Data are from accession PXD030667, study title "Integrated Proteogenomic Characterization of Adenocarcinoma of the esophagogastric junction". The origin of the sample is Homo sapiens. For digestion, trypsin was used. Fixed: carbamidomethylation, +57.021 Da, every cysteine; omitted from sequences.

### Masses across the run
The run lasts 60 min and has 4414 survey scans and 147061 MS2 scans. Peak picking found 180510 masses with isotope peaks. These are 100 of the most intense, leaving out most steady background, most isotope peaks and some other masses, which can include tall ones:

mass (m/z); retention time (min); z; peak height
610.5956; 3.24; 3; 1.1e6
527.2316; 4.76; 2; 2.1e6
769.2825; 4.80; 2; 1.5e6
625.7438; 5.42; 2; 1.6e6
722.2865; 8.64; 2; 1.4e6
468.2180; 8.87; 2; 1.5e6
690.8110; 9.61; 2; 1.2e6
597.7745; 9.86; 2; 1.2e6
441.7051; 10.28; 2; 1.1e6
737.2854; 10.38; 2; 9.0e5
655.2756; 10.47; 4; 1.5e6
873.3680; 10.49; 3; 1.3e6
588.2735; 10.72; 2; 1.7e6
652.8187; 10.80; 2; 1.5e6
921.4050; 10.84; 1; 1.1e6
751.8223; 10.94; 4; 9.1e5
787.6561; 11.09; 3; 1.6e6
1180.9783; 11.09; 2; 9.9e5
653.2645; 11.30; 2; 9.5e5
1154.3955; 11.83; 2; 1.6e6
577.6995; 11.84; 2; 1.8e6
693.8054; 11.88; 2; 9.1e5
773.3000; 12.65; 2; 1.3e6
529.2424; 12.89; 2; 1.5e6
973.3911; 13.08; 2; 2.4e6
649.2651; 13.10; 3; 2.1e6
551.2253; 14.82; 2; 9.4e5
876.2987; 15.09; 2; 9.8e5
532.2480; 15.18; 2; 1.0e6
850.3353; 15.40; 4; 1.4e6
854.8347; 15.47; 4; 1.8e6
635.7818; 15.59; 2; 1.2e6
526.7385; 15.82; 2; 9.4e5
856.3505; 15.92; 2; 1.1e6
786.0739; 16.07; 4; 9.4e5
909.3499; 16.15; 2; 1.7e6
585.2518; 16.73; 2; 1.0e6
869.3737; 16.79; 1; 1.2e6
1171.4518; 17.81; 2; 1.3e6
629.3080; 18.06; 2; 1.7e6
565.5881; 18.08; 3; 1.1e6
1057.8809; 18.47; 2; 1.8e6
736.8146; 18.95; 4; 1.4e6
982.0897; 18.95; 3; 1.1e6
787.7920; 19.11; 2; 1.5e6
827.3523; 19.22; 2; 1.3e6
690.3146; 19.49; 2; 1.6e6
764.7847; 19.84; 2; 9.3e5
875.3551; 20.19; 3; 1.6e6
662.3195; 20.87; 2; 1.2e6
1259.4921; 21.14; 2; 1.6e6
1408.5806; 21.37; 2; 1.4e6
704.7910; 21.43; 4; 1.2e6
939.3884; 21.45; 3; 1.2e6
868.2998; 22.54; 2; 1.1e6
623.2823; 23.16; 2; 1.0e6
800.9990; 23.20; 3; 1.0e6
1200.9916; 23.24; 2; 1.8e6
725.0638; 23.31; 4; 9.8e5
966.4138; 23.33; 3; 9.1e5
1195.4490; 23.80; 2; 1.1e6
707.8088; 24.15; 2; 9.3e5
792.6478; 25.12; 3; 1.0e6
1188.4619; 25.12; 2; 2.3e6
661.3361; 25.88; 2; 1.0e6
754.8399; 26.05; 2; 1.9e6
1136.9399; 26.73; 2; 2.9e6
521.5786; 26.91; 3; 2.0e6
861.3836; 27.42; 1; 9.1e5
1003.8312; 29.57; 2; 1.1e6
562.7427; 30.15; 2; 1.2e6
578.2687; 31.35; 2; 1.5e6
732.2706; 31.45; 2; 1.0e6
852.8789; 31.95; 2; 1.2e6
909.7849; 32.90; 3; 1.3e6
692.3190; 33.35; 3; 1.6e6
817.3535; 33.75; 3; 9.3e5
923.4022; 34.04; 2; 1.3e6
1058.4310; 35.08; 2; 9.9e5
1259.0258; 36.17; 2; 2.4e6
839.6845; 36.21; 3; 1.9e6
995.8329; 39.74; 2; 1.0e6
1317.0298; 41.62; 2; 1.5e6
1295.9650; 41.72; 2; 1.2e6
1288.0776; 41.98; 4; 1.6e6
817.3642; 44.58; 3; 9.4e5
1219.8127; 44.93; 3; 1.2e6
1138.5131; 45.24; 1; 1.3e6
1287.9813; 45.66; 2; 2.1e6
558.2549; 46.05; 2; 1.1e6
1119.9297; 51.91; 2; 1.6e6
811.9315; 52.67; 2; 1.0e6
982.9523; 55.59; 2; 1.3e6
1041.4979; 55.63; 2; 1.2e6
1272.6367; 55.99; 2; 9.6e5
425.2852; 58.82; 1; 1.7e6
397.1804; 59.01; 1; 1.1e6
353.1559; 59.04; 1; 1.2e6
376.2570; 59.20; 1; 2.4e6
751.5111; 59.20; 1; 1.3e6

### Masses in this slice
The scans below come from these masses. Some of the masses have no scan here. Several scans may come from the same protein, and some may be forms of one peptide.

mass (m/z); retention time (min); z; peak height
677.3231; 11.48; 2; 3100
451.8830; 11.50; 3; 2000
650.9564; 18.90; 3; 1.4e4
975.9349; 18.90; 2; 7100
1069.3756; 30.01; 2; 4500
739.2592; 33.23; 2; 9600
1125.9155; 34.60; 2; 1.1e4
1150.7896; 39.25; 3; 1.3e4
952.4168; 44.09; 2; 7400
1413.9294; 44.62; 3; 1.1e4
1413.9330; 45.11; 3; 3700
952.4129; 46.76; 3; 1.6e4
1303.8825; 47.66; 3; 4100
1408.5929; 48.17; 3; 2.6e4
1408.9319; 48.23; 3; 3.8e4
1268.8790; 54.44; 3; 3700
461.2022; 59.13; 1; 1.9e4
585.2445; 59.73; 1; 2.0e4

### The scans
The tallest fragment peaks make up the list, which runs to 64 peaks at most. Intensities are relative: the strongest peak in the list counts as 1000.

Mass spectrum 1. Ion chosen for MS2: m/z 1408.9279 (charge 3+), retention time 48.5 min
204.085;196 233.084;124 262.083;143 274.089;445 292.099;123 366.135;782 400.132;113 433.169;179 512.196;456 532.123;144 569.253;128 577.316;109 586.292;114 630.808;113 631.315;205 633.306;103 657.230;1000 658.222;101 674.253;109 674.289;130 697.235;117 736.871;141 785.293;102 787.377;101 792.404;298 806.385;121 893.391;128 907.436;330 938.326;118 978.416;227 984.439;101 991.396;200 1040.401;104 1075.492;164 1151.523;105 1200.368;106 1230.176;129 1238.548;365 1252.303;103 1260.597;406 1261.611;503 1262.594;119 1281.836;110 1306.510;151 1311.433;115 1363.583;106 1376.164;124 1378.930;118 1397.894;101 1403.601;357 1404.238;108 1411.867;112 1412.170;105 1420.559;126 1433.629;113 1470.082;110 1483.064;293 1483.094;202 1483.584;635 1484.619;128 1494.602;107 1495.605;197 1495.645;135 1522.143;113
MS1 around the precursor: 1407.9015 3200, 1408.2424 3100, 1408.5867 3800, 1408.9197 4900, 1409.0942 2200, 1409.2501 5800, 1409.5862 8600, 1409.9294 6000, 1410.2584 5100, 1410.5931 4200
What each peak is:
y4 577.316
y6 +SQ 792.404
y7 +N[+0.9840] 907.436
y10 +PQQ 1260.597
y10²⁺ 630.808
y25²⁺ 1494.602
b9 978.416
b26²⁺ 1483.094
b4-H2O 433.169
b18-NH3²⁺ 991.396
y10 iso1 1261.611
b26²⁺ iso1 1483.584
Call: YGTELNQGDMKPPSYDSDEGNET[+79.9663]EVQPQQN[+0.9840]SQLMWK
Confidence: 0.60
Next best: none
From: Striatin (STRN, O43815), if the peptide is right

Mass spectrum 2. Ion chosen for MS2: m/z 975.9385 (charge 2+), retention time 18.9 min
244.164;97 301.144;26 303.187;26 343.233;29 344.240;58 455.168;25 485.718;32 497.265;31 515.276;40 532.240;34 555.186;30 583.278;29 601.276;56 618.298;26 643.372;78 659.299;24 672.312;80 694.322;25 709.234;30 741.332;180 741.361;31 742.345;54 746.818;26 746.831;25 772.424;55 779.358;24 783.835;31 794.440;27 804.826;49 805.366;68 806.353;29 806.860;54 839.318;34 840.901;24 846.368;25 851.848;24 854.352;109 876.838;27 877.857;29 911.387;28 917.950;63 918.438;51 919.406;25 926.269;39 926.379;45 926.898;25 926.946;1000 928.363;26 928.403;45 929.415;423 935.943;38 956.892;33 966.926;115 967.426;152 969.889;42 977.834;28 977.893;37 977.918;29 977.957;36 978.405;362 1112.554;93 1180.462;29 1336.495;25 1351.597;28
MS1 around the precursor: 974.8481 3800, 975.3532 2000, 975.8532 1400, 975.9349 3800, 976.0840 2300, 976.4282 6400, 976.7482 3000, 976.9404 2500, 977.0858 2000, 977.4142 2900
What each peak is:
y2 +PK 244.164
y3 +V 343.233
y5 +GD 515.276
y6 +K 643.372
y7 +E 772.424
y10 +PNE 1112.554
b5 601.276
b6 +A 672.312
b7 +S[+79.9663] 839.318
b14²⁺ 804.826
b15²⁺ +V 854.352
y5-H2O 497.265
y15-H3PO4²⁺ 806.353
b5-H2O 583.278
b7-H3PO4 741.332
b15-H3PO4²⁺ 805.366
precursor-H3PO4²⁺ 926.946
precursor-H2O²⁺ 966.926
precursor-NH3²⁺ 967.426
y15-H3PO4²⁺ iso1 806.860
Call: KLDEDAS[+79.9663]PNEEKGDVPK
Confidence: 0.99
Next best: none
From: Kinesin light chain 2 (KLC2, Q9H0B6)

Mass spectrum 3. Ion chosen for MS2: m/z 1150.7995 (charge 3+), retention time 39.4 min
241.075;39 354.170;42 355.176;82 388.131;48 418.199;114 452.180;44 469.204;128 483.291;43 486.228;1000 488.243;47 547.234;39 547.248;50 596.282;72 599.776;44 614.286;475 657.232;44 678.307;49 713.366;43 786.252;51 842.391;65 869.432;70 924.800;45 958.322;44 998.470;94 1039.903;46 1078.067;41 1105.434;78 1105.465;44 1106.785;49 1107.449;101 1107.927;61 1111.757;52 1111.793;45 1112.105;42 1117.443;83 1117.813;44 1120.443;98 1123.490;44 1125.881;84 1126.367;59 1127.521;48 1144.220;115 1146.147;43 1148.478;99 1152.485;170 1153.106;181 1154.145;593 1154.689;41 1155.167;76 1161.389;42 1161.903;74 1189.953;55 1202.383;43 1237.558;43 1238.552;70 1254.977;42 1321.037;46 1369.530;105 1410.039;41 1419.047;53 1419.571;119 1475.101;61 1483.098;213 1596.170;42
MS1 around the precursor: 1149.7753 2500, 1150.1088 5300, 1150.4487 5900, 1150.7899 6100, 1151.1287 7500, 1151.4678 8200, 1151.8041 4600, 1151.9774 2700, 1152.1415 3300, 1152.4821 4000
What each peak is:
y4 486.228
y5 +Q 614.286
y6 +V 713.366
y7 +E 842.391
b6 678.307
b11 1237.558
b18²⁺ 1039.903
b21²⁺ +EGN 1189.953
b24²⁺ +ETE 1369.530
b25²⁺ +V 1419.047
b26²⁺ +Q 1483.098
y4-NH3 469.204
b25-H2O²⁺ 1410.039
Call: YGTELNQGDMKPPSY[+79.9663]DSDEGNETEVQPQQN
Confidence: 0.50
Next best: YGTELNQGDMKPPSYDS[+79.9663]DEGNETEVQPQQN, 0.20; YGTELNQGDMKPPS[+79.9663]YDSDEGNETEVQPQQN, 0.20
These differ only in where the modification sits.
From: Striatin (STRN, O43815)

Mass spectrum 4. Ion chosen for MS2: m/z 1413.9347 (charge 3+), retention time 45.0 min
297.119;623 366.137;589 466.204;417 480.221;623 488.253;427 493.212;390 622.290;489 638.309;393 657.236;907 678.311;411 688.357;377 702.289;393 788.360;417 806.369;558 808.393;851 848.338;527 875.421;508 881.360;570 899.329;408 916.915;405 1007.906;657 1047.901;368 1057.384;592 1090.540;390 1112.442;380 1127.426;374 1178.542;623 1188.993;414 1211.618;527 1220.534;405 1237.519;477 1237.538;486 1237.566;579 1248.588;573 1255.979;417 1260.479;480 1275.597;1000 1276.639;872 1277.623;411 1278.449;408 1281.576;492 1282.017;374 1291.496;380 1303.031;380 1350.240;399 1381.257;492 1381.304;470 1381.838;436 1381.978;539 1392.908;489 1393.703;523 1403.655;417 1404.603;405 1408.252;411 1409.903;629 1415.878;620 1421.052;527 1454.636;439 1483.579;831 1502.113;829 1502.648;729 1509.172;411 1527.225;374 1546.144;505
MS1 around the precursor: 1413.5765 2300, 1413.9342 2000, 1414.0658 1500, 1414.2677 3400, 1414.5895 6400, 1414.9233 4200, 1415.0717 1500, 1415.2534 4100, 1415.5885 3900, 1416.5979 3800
What each peak is:
y3 +M[+15.9949]WK 480.221
y6 +SQL 808.393
y9 +QQN 1178.542
y10 +P 1275.597
y10²⁺ 638.309
y11 +Q 1403.655
y25²⁺ 1502.113
b6 678.311
b7 +Q 806.369
b11 1237.538
y24-H3PO4²⁺ 1404.603
b7-H2O 788.360
b11-NH3 1220.534
b23-H3PO4²⁺ 1255.979
precursor-H3PO4³⁺ 1381.257
precursor-NH3³⁺ 1408.252
Call: YGTELNQGDMKPPSYDS[+79.9663]DEGNETEVQPQQNSQLM[+15.9949]WK
Confidence: 0.25
Next best: YGTELNQGDMKPPS[+79.9663]YDSDEGNETEVQPQQNSQLM[+15.9949]WK, 0.20; YGTELNQGDMKPPSY[+79.9663]DSDEGNETEVQPQQNSQLM[+15.9949]WK, 0.20; YGTELNQGDMKPPSYDSDEGNET[+79.9663]EVQPQQNSQLM[+15.9949]WK, 0.20
These differ only in where the modification sits.
From: Striatin (STRN, O43815)

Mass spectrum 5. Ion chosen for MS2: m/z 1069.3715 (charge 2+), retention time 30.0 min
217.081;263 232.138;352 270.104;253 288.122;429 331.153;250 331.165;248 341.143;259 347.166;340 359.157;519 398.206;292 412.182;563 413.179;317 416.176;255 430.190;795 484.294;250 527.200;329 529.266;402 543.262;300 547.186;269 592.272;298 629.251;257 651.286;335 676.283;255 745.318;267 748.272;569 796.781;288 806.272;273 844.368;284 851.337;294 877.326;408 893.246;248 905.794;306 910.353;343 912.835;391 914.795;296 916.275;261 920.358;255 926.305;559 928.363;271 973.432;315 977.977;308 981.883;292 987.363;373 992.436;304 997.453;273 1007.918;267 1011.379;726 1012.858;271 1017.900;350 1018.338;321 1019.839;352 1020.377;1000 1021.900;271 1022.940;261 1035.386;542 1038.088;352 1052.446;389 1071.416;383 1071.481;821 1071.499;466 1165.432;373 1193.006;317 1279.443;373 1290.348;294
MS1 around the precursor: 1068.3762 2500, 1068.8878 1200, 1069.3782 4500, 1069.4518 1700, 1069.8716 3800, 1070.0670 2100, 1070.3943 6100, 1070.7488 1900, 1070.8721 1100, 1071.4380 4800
What each peak is:
y2 +GR 232.138
y3 +D 347.166
y6 +DDV 676.283
y8 +ED 920.358
y9 +D 1035.386
y11 +DE 1279.443
b2 +ES 217.081
b3 +A 288.122
b4 +A 359.157
b5 +A 430.190
y5-H2O 543.262
y13-H3PO4²⁺ 748.272
b3-H2O 270.104
b4-H2O 341.143
b5-H2O 412.182
b6-H2O 527.200
precursor-H3PO4²⁺ 1020.377
Call: ESAAADFS[+79.9663]DEDEDDDVDGR
Confidence: 0.99
Next best: none
From: Striatin (STRN, O43815)

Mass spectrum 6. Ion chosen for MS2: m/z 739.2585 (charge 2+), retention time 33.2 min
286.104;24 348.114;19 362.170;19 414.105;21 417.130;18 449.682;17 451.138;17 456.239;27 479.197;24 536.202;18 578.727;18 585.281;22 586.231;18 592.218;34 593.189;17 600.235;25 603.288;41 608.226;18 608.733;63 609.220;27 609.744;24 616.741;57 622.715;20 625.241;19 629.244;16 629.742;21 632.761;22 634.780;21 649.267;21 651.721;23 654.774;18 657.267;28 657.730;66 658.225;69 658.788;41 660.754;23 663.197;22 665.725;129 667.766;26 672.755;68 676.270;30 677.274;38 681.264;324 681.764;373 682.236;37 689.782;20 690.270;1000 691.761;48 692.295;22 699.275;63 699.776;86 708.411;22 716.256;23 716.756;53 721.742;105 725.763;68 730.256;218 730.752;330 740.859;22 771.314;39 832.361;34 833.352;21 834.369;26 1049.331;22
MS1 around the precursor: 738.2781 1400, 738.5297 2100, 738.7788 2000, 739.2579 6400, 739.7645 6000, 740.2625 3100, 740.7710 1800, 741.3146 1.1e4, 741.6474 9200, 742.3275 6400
What each peak is: -
Call: none found

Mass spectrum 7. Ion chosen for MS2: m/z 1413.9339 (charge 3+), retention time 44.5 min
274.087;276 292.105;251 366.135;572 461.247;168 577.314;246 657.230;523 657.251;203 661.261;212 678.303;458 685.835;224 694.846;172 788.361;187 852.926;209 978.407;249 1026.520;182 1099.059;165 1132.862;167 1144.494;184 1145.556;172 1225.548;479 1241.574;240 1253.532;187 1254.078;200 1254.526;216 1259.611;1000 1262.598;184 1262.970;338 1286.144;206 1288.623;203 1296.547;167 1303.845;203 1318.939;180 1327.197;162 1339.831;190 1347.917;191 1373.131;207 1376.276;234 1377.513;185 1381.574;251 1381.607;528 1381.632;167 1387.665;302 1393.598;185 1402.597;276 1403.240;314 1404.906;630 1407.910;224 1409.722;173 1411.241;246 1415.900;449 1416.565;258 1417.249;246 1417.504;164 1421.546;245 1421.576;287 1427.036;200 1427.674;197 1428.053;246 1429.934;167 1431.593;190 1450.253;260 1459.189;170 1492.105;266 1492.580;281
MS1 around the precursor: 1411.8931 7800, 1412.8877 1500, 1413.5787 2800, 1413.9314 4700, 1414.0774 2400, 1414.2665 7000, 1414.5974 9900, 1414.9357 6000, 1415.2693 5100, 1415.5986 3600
What each peak is:
y4 577.314
y10 1259.611
y11 +Q 1387.665
b6 678.303
b9 +QGD 978.407
b11 +M[+15.9949]K 1253.532
b24²⁺ 1377.513
b25²⁺ +V 1427.036
a11 1225.548
precursor-H2O³⁺ 1407.910
b11 iso1 1254.526
Call: YGTELNQGDM[+15.9949]KPPSY[+79.9663]DSDEGNETEVQPQQNSQLMWK
Confidence: 0.30
Next best: YGTELNQGDM[+15.9949]KPPS[+79.9663]YDSDEGNETEVQPQQNSQLMWK, 0.10; YGTELNQGDM[+15.9949]KPPSYDS[+79.9663]DEGNETEVQPQQNSQLMWK, 0.10; YGTELNQGDM[+15.9949]KPPSYDSDEGNET[+79.9663]EVQPQQNSQLMWK, 0.05
These differ only in where the modification sits.
From: Striatin (STRN, O43815), if the peptide is right

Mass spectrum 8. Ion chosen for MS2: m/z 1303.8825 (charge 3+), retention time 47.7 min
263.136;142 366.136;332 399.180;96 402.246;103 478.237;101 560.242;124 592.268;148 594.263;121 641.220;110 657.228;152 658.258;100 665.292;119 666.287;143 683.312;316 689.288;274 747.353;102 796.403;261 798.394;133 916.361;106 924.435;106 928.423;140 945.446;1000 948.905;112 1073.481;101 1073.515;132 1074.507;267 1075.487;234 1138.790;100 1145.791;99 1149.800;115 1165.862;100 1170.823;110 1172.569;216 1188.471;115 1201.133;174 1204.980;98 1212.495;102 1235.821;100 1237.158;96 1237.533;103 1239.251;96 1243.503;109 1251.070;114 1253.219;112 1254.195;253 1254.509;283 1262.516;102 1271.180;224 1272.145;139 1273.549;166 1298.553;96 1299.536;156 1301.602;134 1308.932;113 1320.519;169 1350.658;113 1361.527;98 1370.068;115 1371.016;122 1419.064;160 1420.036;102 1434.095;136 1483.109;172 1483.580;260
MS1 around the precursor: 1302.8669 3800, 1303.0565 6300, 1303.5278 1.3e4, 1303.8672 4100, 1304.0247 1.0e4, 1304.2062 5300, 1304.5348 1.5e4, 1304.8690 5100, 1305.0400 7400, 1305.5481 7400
What each peak is:
y4 478.237
y5 +N 592.268
y8 +PQQ 945.446
y9 +Q 1073.515
y10 +V 1172.569
y11 +E 1301.602
b11 1237.533
b25²⁺ 1419.064
b26²⁺ +Q 1483.109
y8-NH3 928.423
b24-H3PO4²⁺ 1320.519
b25-H3PO4²⁺ 1370.068
b26-H3PO4²⁺ 1434.095
int. PQQNSQ 683.312
Call: YGTELNQGDMKPPSYDS[+79.9663]DEGNETEVQPQQNSQLM
Confidence: 0.25
Next best: YGTELNQGDMKPPS[+79.9663]YDSDEGNETEVQPQQNSQLM, 0.20; YGTELNQGDMKPPSYDSDEGNET[+79.9663]EVQPQQNSQLM, 0.10
These differ only in where the modification sits.
From: Striatin (STRN, O43815), if the peptide is right

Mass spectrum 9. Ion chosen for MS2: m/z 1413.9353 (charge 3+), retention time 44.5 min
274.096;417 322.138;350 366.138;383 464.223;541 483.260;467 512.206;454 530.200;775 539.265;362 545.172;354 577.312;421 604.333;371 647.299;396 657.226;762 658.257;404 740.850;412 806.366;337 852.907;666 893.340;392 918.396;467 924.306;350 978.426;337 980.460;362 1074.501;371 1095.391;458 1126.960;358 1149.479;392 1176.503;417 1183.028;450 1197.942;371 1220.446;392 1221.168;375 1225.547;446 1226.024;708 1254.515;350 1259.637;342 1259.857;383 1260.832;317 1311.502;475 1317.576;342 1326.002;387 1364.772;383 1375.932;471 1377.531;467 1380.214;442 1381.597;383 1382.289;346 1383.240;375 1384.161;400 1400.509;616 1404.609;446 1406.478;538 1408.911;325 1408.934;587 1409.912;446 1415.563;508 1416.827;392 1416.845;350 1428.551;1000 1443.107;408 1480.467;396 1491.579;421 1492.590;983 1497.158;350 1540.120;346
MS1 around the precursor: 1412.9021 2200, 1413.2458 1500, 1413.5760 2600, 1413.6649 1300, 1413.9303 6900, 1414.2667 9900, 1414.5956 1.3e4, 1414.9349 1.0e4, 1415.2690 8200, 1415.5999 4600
What each peak is:
y3 +MWK 464.223
y4 +L 577.312
b3 +YGT 322.138
b7 806.366
b9 +GD 978.426
b21-NH3²⁺ 1149.479
Call: YGTELNQGDM[+15.9949]KPPSYDSDEGNETEVQPQQNS[+79.9663]QLMWK
Confidence: 0.30
Next best: YGTELNQGDM[+15.9949]KPPSY[+79.9663]DSDEGNETEVQPQQNSQLMWK, 0.10; YGTELNQGDM[+15.9949]KPPS[+79.9663]YDSDEGNETEVQPQQNSQLMWK, 0.05; YGTELNQGDM[+15.9949]KPPSYDS[+79.9663]DEGNETEVQPQQNSQLMWK, 0.05
These differ only in where the modification sits.
From: Striatin (STRN, O43815), if the peptide is right

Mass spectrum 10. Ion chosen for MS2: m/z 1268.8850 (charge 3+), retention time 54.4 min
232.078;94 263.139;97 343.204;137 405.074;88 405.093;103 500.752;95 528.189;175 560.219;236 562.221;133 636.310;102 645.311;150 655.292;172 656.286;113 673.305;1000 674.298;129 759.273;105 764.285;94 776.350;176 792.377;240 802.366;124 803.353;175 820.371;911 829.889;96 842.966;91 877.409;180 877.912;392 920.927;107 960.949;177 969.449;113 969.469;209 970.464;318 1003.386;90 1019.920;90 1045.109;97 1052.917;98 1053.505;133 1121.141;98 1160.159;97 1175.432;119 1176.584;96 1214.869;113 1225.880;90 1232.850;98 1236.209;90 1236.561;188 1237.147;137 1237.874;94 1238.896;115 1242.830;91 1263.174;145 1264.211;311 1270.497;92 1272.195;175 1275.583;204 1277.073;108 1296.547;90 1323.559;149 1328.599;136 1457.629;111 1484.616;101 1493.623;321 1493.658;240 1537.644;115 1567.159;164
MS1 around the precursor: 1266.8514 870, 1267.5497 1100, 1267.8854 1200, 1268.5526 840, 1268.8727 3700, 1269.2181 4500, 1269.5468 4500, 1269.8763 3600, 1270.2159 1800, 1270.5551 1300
What each peak is:
y3 +PAR 343.204
y12²⁺ 636.310
y18²⁺ 877.409
y19²⁺ +S 920.927
y20²⁺ +P 969.449
y22²⁺ +PA 1053.505
b5 560.219
b6 +L 673.305
b7 +F 820.371
y20-NH3²⁺ 960.949
y29-NH3²⁺ 1484.616
b6-H2O 655.292
b7-H2O 802.366
a6 645.311
a7 792.377
precursor-H3PO4³⁺ 1236.209
Call: DTLDDLFPNEDEQS[+79.9663]PAPSPGGGDVSGQHGGYEIPAR
Confidence: 0.90
Next best: none
From: Kinesin light chain 2 (KLC2, Q9H0B6)

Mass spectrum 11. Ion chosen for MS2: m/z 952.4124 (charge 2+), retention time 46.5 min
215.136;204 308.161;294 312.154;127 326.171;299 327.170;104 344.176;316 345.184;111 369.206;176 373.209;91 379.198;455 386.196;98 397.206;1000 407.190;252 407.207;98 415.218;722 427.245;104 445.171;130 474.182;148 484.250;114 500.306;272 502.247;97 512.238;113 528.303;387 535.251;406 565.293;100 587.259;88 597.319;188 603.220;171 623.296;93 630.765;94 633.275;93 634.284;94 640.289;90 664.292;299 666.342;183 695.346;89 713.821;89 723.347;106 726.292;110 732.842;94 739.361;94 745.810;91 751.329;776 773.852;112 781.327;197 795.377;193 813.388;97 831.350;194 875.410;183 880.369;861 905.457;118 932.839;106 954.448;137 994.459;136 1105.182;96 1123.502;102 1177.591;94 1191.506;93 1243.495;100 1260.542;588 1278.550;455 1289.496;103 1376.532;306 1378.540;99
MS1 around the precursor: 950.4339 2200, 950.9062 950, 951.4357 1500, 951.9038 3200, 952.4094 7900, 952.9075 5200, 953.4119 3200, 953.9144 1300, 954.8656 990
What each peak is:
y3 +EMK 407.190
y4 +Q 535.251
y5 +E 664.292
y6 +S 751.329
y7 +E 880.369
y10 +S[+79.9663]EI 1289.496
y11 +S 1376.532
y14²⁺ +TAL 831.350
b3 +EIT 344.176
b4 +A 415.218
b5 +L 528.303
y10-H3PO4 1191.506
y11-H3PO4 1278.550
b3-H2O 326.171
b4-H2O 397.206
b6-H2O 597.319
b8-H3PO4 813.388
a2 215.136
a5 500.306
int. TALS 373.209
int. ESEQ 474.182
Call: EITALSS[+79.9663]EIESEQEMK
Confidence: 0.98
Next best: none
From: Butyrophilin subfamily 3 member A2 (BTN3A2, P78410)

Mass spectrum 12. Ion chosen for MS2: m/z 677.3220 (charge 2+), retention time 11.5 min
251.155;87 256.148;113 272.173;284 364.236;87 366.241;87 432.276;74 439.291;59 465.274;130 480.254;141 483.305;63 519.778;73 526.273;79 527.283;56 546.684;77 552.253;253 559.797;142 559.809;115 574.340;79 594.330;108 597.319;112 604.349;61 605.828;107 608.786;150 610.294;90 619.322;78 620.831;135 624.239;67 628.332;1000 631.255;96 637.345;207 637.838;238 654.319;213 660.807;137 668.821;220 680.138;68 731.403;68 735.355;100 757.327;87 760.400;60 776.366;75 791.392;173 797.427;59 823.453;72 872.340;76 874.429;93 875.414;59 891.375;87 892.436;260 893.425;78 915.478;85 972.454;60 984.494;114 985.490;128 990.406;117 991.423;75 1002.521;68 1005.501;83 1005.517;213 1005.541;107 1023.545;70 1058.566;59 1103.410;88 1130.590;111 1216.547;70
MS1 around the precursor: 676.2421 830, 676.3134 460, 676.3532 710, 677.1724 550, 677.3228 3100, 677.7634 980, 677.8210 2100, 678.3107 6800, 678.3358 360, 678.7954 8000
What each peak is:
y2 +PR 272.173
y5 +GQS[+79.9663] 624.239
y8 +THQ 990.406
y9²⁺ +L 552.253
y10²⁺ +L 608.786
b3 +HLL 364.236
b4 +T 465.274
b8 915.478
y5-H3PO4 526.273
y6-H3PO4 654.319
y7-H3PO4 791.392
y7-NH3 872.340
y8-H3PO4 892.436
y9-H3PO4 1005.517
y10-H3PO4²⁺ 559.809
b9-H3PO4 984.494
precursor-H3PO4²⁺ 628.332
precursor-NH3²⁺ 668.821
int. LTHQ 480.254
b9-H3PO4 iso1 985.490
Call: HLLTHQGQS[+79.9663]PR
Confidence: 0.99
Next best: none
From: Zinc finger protein 641 (ZNF641, Q96N77)

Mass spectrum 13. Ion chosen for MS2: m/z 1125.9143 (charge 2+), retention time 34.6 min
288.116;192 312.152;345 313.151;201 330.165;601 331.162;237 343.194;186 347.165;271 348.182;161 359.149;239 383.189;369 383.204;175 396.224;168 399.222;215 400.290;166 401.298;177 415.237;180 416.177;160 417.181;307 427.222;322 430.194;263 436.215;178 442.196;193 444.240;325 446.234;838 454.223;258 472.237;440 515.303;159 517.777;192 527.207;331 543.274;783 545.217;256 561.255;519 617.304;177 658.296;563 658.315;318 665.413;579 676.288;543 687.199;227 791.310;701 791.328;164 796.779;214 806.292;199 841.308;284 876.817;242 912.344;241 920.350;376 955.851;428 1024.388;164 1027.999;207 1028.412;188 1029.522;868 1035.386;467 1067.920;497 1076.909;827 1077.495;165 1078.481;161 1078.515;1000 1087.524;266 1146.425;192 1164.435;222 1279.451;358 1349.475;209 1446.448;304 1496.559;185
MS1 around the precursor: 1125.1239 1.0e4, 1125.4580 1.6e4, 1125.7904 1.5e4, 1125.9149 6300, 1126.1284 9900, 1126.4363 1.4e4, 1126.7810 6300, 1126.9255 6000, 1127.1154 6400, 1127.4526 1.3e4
Relative to scan 5, this peptide measures about 113.09 Da heavier. Recurring here: that scan's y3, y6, y8, y9 and y11. Moved by the same mass: scan 5's b2 to 330.165 (b3 here), b4 to 472.237 (b5 here), b5 to 543.274 (b6 here).
What each peak is:
y3 +DGR 347.165
y4 +V 446.234
y5 +D 561.255
y6 +D 676.288
y7 +D 791.310
y8 +E 920.350
y9 +D 1035.386
y10 +E 1164.435
y11 +D 1279.451
y12 +S[+79.9663] 1446.448
b3 +LES 330.165
b5 +AA 472.237
b6 +A 543.274
b7 +D 658.296
y10-H2O 1146.425
y15-H3PO4²⁺ 841.308
y16-H3PO4²⁺ 876.817
y17-H3PO4²⁺ 912.344
y18-H3PO4²⁺ 955.851
b3-H2O 312.152
b4-H2O 383.189
b5-H2O 454.223
a5 444.240
precursor-H3PO4²⁺ 1076.909
int. ESA 288.116
Call: LESAAADFS[+79.9663]DEDEDDDVDGR
Confidence: 0.99
Next best: none
From: Striatin (STRN, O43815)

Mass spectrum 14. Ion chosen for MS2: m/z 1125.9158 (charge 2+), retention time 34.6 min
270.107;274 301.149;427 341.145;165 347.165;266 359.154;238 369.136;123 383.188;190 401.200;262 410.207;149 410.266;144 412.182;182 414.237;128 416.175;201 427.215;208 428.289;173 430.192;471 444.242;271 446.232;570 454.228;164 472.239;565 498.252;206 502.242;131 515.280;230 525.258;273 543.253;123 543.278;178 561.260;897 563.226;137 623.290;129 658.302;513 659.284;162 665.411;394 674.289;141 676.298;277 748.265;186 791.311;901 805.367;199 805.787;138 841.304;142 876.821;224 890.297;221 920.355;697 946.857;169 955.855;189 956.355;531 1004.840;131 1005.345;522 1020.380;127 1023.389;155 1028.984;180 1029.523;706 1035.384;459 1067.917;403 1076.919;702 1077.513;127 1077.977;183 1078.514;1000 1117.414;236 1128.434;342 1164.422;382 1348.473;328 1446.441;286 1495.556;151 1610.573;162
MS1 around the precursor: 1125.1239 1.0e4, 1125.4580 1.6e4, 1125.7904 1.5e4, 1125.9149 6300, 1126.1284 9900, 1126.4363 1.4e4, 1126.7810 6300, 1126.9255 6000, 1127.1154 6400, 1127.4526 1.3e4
Same precursor as scan 13 and at about the same time. Recurring here: scan 13's y4, y5, y6, y7, y8, y9, y10 and y12.
What each peak is:
y3 +DGR 347.165
y4 +V 446.232
y5 +D 561.260
y6 +D 676.298
y7 +D 791.311
y8 +E 920.355
y9 +D 1035.384
y10 +E 1164.422
y12 +S[+79.9663]D 1446.441
y15²⁺ +ADF 890.297
y18²⁺ +SAA 1004.840
b4 401.200
b5 +A 472.239
b6 +A 543.278
b7 +D 658.302
b8 +F 805.367
y5-H2O 543.253
y12-H3PO4 1348.473
y13-H3PO4 1495.556
y13-H3PO4²⁺ 748.265
y14-H3PO4 1610.573
y14-H3PO4²⁺ 805.787
y15-H3PO4²⁺ 841.304
y16-H3PO4²⁺ 876.821
y18-H3PO4²⁺ 955.855
y19-H3PO4²⁺ 1020.380
b4-H2O 383.188
b5-H2O 454.228
b6-H2O 525.258
a5 444.242
a6 515.280
precursor-H3PO4²⁺ 1076.919
precursor-NH3²⁺ 1117.414
int. SAAA 301.149
int. ESAA 359.154
Call: LESAAADFS[+79.9663]DEDEDDDVDGR
Confidence: 0.99
Next best: none
From: Striatin (STRN, O43815)

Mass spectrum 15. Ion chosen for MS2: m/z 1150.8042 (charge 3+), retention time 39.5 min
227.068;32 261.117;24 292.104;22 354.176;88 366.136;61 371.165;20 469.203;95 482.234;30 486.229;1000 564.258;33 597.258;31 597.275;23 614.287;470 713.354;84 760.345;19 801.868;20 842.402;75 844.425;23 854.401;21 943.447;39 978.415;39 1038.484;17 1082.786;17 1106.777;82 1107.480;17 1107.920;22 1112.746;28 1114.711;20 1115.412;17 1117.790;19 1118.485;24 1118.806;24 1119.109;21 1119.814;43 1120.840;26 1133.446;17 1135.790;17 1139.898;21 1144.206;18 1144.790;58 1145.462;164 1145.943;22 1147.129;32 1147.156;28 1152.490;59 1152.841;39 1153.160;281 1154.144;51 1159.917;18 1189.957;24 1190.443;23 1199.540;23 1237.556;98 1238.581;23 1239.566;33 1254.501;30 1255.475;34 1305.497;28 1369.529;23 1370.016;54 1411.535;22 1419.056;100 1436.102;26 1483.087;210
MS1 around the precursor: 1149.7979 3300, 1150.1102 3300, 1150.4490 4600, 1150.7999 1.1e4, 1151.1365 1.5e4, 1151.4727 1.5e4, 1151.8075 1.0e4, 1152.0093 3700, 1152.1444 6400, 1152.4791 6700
What each peak is:
y2 +QN 261.117
y4 +PQ 486.229
y5 +Q 614.287
y6 +V 713.354
y7 +E 842.402
y8 +T 943.447
b5 564.258
b9 978.415
b11 +MK 1237.556
b21²⁺ 1189.957
b22²⁺ +E 1254.501
b24²⁺ +TE 1369.529
b25²⁺ +V 1419.056
b26²⁺ +Q 1483.087
y3-H2O 371.165
y4-NH3 469.203
y5-NH3 597.258
precursor-H2O³⁺ 1144.790
int. QPQ 354.176
int. QPQQ 482.234
Call: YGTELNQGDMKPPSYDS[+79.9663]DEGNETEVQPQQN
Confidence: 0.35
Next best: YGTELNQGDMKPPS[+79.9663]YDSDEGNETEVQPQQN, 0.30; YGTELNQGDMKPPSY[+79.9663]DSDEGNETEVQPQQN, 0.25
These differ only in where the modification sits.
From: Striatin (STRN, O43815)

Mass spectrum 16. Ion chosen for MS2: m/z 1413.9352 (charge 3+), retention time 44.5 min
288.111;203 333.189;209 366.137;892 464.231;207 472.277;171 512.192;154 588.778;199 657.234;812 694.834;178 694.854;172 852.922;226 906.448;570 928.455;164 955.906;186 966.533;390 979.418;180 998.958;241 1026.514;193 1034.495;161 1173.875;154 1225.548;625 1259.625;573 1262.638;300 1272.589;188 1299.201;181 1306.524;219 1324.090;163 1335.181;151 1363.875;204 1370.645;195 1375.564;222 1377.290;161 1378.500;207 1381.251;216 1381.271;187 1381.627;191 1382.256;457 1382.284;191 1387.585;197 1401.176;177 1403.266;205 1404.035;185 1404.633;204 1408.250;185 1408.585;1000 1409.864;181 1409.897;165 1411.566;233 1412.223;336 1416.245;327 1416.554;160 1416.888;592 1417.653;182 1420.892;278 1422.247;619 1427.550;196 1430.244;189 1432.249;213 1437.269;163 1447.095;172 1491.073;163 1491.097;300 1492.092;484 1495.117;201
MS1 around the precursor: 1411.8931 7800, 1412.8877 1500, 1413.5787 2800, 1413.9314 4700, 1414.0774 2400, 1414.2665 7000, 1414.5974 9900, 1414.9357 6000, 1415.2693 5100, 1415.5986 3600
What each peak is:
y2 +WK 333.189
y3 +M 464.231
y7 906.448
y8 +Q 1034.495
y10 +PQ 1259.625
b26²⁺ 1491.097
y11-NH3 1370.645
precursor-H3PO4³⁺ 1381.271
precursor-NH3³⁺ 1408.250
Call: YGTELNQGDM[+15.9949]KPPS[+79.9663]YDSDEGNETEVQPQQNSQLMWK
Confidence: 0.15
Next best: YGTELNQGDM[+15.9949]KPPSYDS[+79.9663]DEGNETEVQPQQNSQLMWK, 0.15; YGTELNQGDM[+15.9949]KPPSYDSDEGNET[+79.9663]EVQPQQNSQLMWK, 0.10; YGT[+79.9663]ELNQGDM[+15.9949]KPPSYDSDEGNETEVQPQQNSQLMWK, 0.10
These differ only in where the modification sits.
From: Striatin (STRN, O43815), if the peptide is right

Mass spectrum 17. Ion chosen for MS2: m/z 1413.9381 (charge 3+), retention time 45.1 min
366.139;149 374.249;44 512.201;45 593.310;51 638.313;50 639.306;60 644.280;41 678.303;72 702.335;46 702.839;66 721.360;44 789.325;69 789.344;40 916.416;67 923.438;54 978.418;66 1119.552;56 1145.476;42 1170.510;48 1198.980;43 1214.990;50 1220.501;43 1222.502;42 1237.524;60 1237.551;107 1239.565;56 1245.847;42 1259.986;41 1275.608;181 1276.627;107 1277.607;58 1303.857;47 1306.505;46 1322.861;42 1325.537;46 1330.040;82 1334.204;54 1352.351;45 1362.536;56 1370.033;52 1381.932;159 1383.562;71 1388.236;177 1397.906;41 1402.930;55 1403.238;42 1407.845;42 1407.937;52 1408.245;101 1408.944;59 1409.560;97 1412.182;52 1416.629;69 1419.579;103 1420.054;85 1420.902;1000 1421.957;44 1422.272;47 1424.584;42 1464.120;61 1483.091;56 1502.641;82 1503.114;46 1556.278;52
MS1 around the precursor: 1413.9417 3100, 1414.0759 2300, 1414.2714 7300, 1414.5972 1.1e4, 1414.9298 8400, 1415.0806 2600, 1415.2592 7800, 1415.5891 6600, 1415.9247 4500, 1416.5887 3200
What each peak is:
y4 593.310
y5 +Q 721.360
y10 1275.608
y10²⁺ 638.313
y11²⁺ +Q 702.335
y20²⁺ 1222.502
b6 678.303
b9 +QGD 978.418
b11 +MK 1237.551
b26²⁺ 1483.091
b7-NH3 789.344
b11-NH3 1220.501
precursor-H2O³⁺ 1407.937
precursor-NH3³⁺ 1408.245
y11²⁺ iso1 702.839
Call: YGTELNQGDMKPPSYDS[+79.9663]DEGNETEVQPQQNSQLM[+15.9949]WK
Confidence: 0.15
Next best: YGTELNQGDMKPPSY[+79.9663]DSDEGNETEVQPQQNSQLM[+15.9949]WK, 0.15; YGTELNQGDMKPPSYDSDEGNET[+79.9663]EVQPQQNSQLM[+15.9949]WK, 0.15; YGTELNQGDMKPPS[+79.9663]YDSDEGNETEVQPQQNSQLM[+15.9949]WK, 0.10
These differ only in where the modification sits.
From: Striatin (STRN, O43815), if the peptide is right

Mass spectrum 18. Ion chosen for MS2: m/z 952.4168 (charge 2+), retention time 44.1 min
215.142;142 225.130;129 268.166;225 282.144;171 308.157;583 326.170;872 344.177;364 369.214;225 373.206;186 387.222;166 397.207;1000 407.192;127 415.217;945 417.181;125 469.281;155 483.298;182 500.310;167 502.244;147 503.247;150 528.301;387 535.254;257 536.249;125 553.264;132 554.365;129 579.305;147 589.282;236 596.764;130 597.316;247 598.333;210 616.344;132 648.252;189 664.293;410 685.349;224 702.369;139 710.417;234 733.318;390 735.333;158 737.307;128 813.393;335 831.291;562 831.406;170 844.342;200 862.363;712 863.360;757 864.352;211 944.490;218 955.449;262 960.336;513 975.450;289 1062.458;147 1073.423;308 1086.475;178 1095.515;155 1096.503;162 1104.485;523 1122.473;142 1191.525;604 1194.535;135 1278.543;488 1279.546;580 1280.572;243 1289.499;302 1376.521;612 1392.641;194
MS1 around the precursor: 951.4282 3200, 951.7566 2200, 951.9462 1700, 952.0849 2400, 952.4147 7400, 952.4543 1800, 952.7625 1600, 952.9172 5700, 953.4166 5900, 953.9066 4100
Same precursor as scan 11, but 2 min earlier. A modification may sit on another residue here, which would move the fragments between the two sites. Recurring here: scan 11's b3, b4, b5, y3, y4, y5, y10 and y11.
What each peak is:
y3 +EMK 407.192
y4 +Q 535.254
y5 +E 664.293
y6 +S[+79.9663] 831.291
y7 +E 960.336
y8 +I 1073.423
y10 +SE 1289.499
y11 +S 1376.521
b3 +EIT 344.177
b4 +A 415.217
b5 +L 528.301
b7 +SS 702.369
b8 +E 831.406
b9 +I 944.490
y6-H3PO4 733.318
y7-H3PO4 862.363
y8-H3PO4 975.450
y9-H3PO4 1104.485
y10-H3PO4 1191.525
y11-H3PO4 1278.543
b3-H2O 326.170
b4-H2O 397.207
b6-H2O 597.316
b8-H2O 813.393
a2 215.142
a4 387.222
int. TALS 373.206
y7-H3PO4 iso1 863.360
y11-H3PO4 iso1 1279.546
Call: EITALSSEIES[+79.9663]EQEMK
Confidence: 0.99
Next best: none
From: Butyrophilin subfamily 3 member A2 (BTN3A2, P78410)

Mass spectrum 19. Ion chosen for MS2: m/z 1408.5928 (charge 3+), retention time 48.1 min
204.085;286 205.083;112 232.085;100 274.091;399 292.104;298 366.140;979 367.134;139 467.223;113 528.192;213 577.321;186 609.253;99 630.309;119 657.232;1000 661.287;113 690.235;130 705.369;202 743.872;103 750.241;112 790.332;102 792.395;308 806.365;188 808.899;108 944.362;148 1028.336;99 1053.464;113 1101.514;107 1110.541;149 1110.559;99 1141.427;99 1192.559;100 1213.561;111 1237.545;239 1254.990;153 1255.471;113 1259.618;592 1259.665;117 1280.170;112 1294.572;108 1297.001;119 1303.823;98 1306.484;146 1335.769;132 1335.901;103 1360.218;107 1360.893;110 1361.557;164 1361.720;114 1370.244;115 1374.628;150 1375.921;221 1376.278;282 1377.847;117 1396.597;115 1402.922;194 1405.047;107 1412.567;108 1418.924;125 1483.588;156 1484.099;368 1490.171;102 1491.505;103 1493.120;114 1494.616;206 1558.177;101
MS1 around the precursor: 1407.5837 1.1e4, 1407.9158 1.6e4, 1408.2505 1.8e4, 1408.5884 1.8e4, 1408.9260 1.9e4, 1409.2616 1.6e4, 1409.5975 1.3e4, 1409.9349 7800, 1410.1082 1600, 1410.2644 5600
What each peak is:
y4 577.321
y5 +Q 705.369
y6 +S 792.395
y10 1259.618
y10²⁺ 630.309
y12²⁺ +VQ 743.872
y26²⁺ 1558.177
b7 806.365
b11 1237.545
y24-H3PO4²⁺ 1396.597
b6-NH3 661.287
precursor-H3PO4³⁺ 1375.921
precursor-NH3³⁺ 1402.922
Call: YGTELNQGDMKPPSYDS[+79.9663]DEGNETEVQPQQNSQLMWK
Confidence: 0.30
Next best: YGTELNQGDMKPPS[+79.9663]YDSDEGNETEVQPQQNSQLMWK, 0.30; YGTELNQGDMKPPSYDSDEGNET[+79.9663]EVQPQQNSQLMWK, 0.25
These differ only in where the modification sits.
From: Striatin (STRN, O43815)

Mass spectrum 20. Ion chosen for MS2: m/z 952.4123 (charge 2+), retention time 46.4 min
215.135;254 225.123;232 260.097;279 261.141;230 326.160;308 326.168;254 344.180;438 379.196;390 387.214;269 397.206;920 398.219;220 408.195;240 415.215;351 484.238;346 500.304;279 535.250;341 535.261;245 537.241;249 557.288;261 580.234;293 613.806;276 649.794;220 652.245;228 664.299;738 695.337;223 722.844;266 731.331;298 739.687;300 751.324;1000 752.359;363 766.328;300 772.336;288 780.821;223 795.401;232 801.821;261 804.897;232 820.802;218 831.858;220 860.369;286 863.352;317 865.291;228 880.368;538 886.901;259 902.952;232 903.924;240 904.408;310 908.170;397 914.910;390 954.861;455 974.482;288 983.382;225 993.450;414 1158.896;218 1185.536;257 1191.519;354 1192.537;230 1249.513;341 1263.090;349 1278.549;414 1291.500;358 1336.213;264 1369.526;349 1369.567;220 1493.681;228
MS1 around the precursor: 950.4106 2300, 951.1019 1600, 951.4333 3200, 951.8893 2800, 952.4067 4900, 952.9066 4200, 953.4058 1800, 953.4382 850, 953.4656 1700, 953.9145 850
The same precursor as scan 11 and at about the same time. The peaks in common include scan 11's b3, b4, y4, y6 and y7.
What each peak is:
y4 535.250
y6 +SE 751.324
y7 +E 880.368
y8 +I 993.450
y13²⁺ 780.821
b3 +EIT 344.180
b4 +A 415.215
b12 1369.567
y10-H3PO4 1191.519
y11-H3PO4 1278.549
b2-H2O 225.123
b3-H2O 326.168
b4-H2O 397.206
a2 215.135
Call: EITALSS[+79.9663]EIESEQEMK
Confidence: 0.80
Next best: EITALS[+79.9663]SEIESEQEMK, 0.15
These differ only in where the modification sits.
From: Butyrophilin subfamily 3 member A2 (BTN3A2, P78410)

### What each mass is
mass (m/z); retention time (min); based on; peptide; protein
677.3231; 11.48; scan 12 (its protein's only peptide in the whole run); HLLTHQGQS[+79.9663]PR; ZNF641 (rests on one peptide)
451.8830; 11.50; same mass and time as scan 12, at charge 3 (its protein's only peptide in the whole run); HLLTHQGQS[+79.9663]PR; ZNF641 (rests on one peptide)
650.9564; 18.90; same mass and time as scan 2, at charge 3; KLDEDAS[+79.9663]PNEEKGDVPK; KLC2
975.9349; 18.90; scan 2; KLDEDAS[+79.9663]PNEEKGDVPK; KLC2
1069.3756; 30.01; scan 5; ESAAADFS[+79.9663]DEDEDDDVDGR; STRN
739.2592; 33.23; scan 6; not assigned; -
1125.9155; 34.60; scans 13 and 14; LESAAADFS[+79.9663]DEDEDDDVDGR; STRN
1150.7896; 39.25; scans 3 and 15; YGTELNQGDMKPPSY[+79.9663]DSDEGNETEVQPQQN (site uncertain); STRN
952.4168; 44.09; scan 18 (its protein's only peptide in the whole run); EITALSSEIES[+79.9663]EQEMK; BTN3A2 (rests on one peptide)
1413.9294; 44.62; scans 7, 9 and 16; YGTELNQGDM[+15.9949]KPPSY[+79.9663]DSDEGNETEVQPQQNSQLMWK (only a guess); STRN, if the peptide is right
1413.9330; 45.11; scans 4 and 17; YGTELNQGDMKPPSYDS[+79.9663]DEGNETEVQPQQNSQLM[+15.9949]WK (site uncertain); STRN
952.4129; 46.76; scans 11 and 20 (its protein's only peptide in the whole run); EITALSS[+79.9663]EIESEQEMK; BTN3A2 (rests on one peptide)
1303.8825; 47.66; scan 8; YGTELNQGDMKPPSYDS[+79.9663]DEGNETEVQPQQNSQLM (only a guess); STRN, if the peptide is right
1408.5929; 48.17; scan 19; YGTELNQGDMKPPSYDS[+79.9663]DEGNETEVQPQQNSQLMWK (site uncertain); STRN
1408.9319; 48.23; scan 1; YGTELNQGDMKPPSYDSDEGNET[+79.9663]EVQPQQN[+0.9840]SQLMWK (uncertain); STRN, if the peptide is right
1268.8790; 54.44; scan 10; DTLDDLFPNEDEQS[+79.9663]PAPSPGGGDVSGQHGGYEIPAR; KLC2
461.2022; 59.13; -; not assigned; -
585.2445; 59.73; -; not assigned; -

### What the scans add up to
- Scans 2 and 10: 2 peptides of Kinesin light chain 2 (KLC2, Q9H0B6). These scans cover residues 145-197 of its 622 residues.
- Scans 3, 4, 5, 13, 14, 15 and 19: 4 peptides of Striatin (STRN, O43815). These scans cover residues 121-156 and 237-256 of its 780 residues. Scans 1, 7, 8, 9, 16 and 17 may belong here too.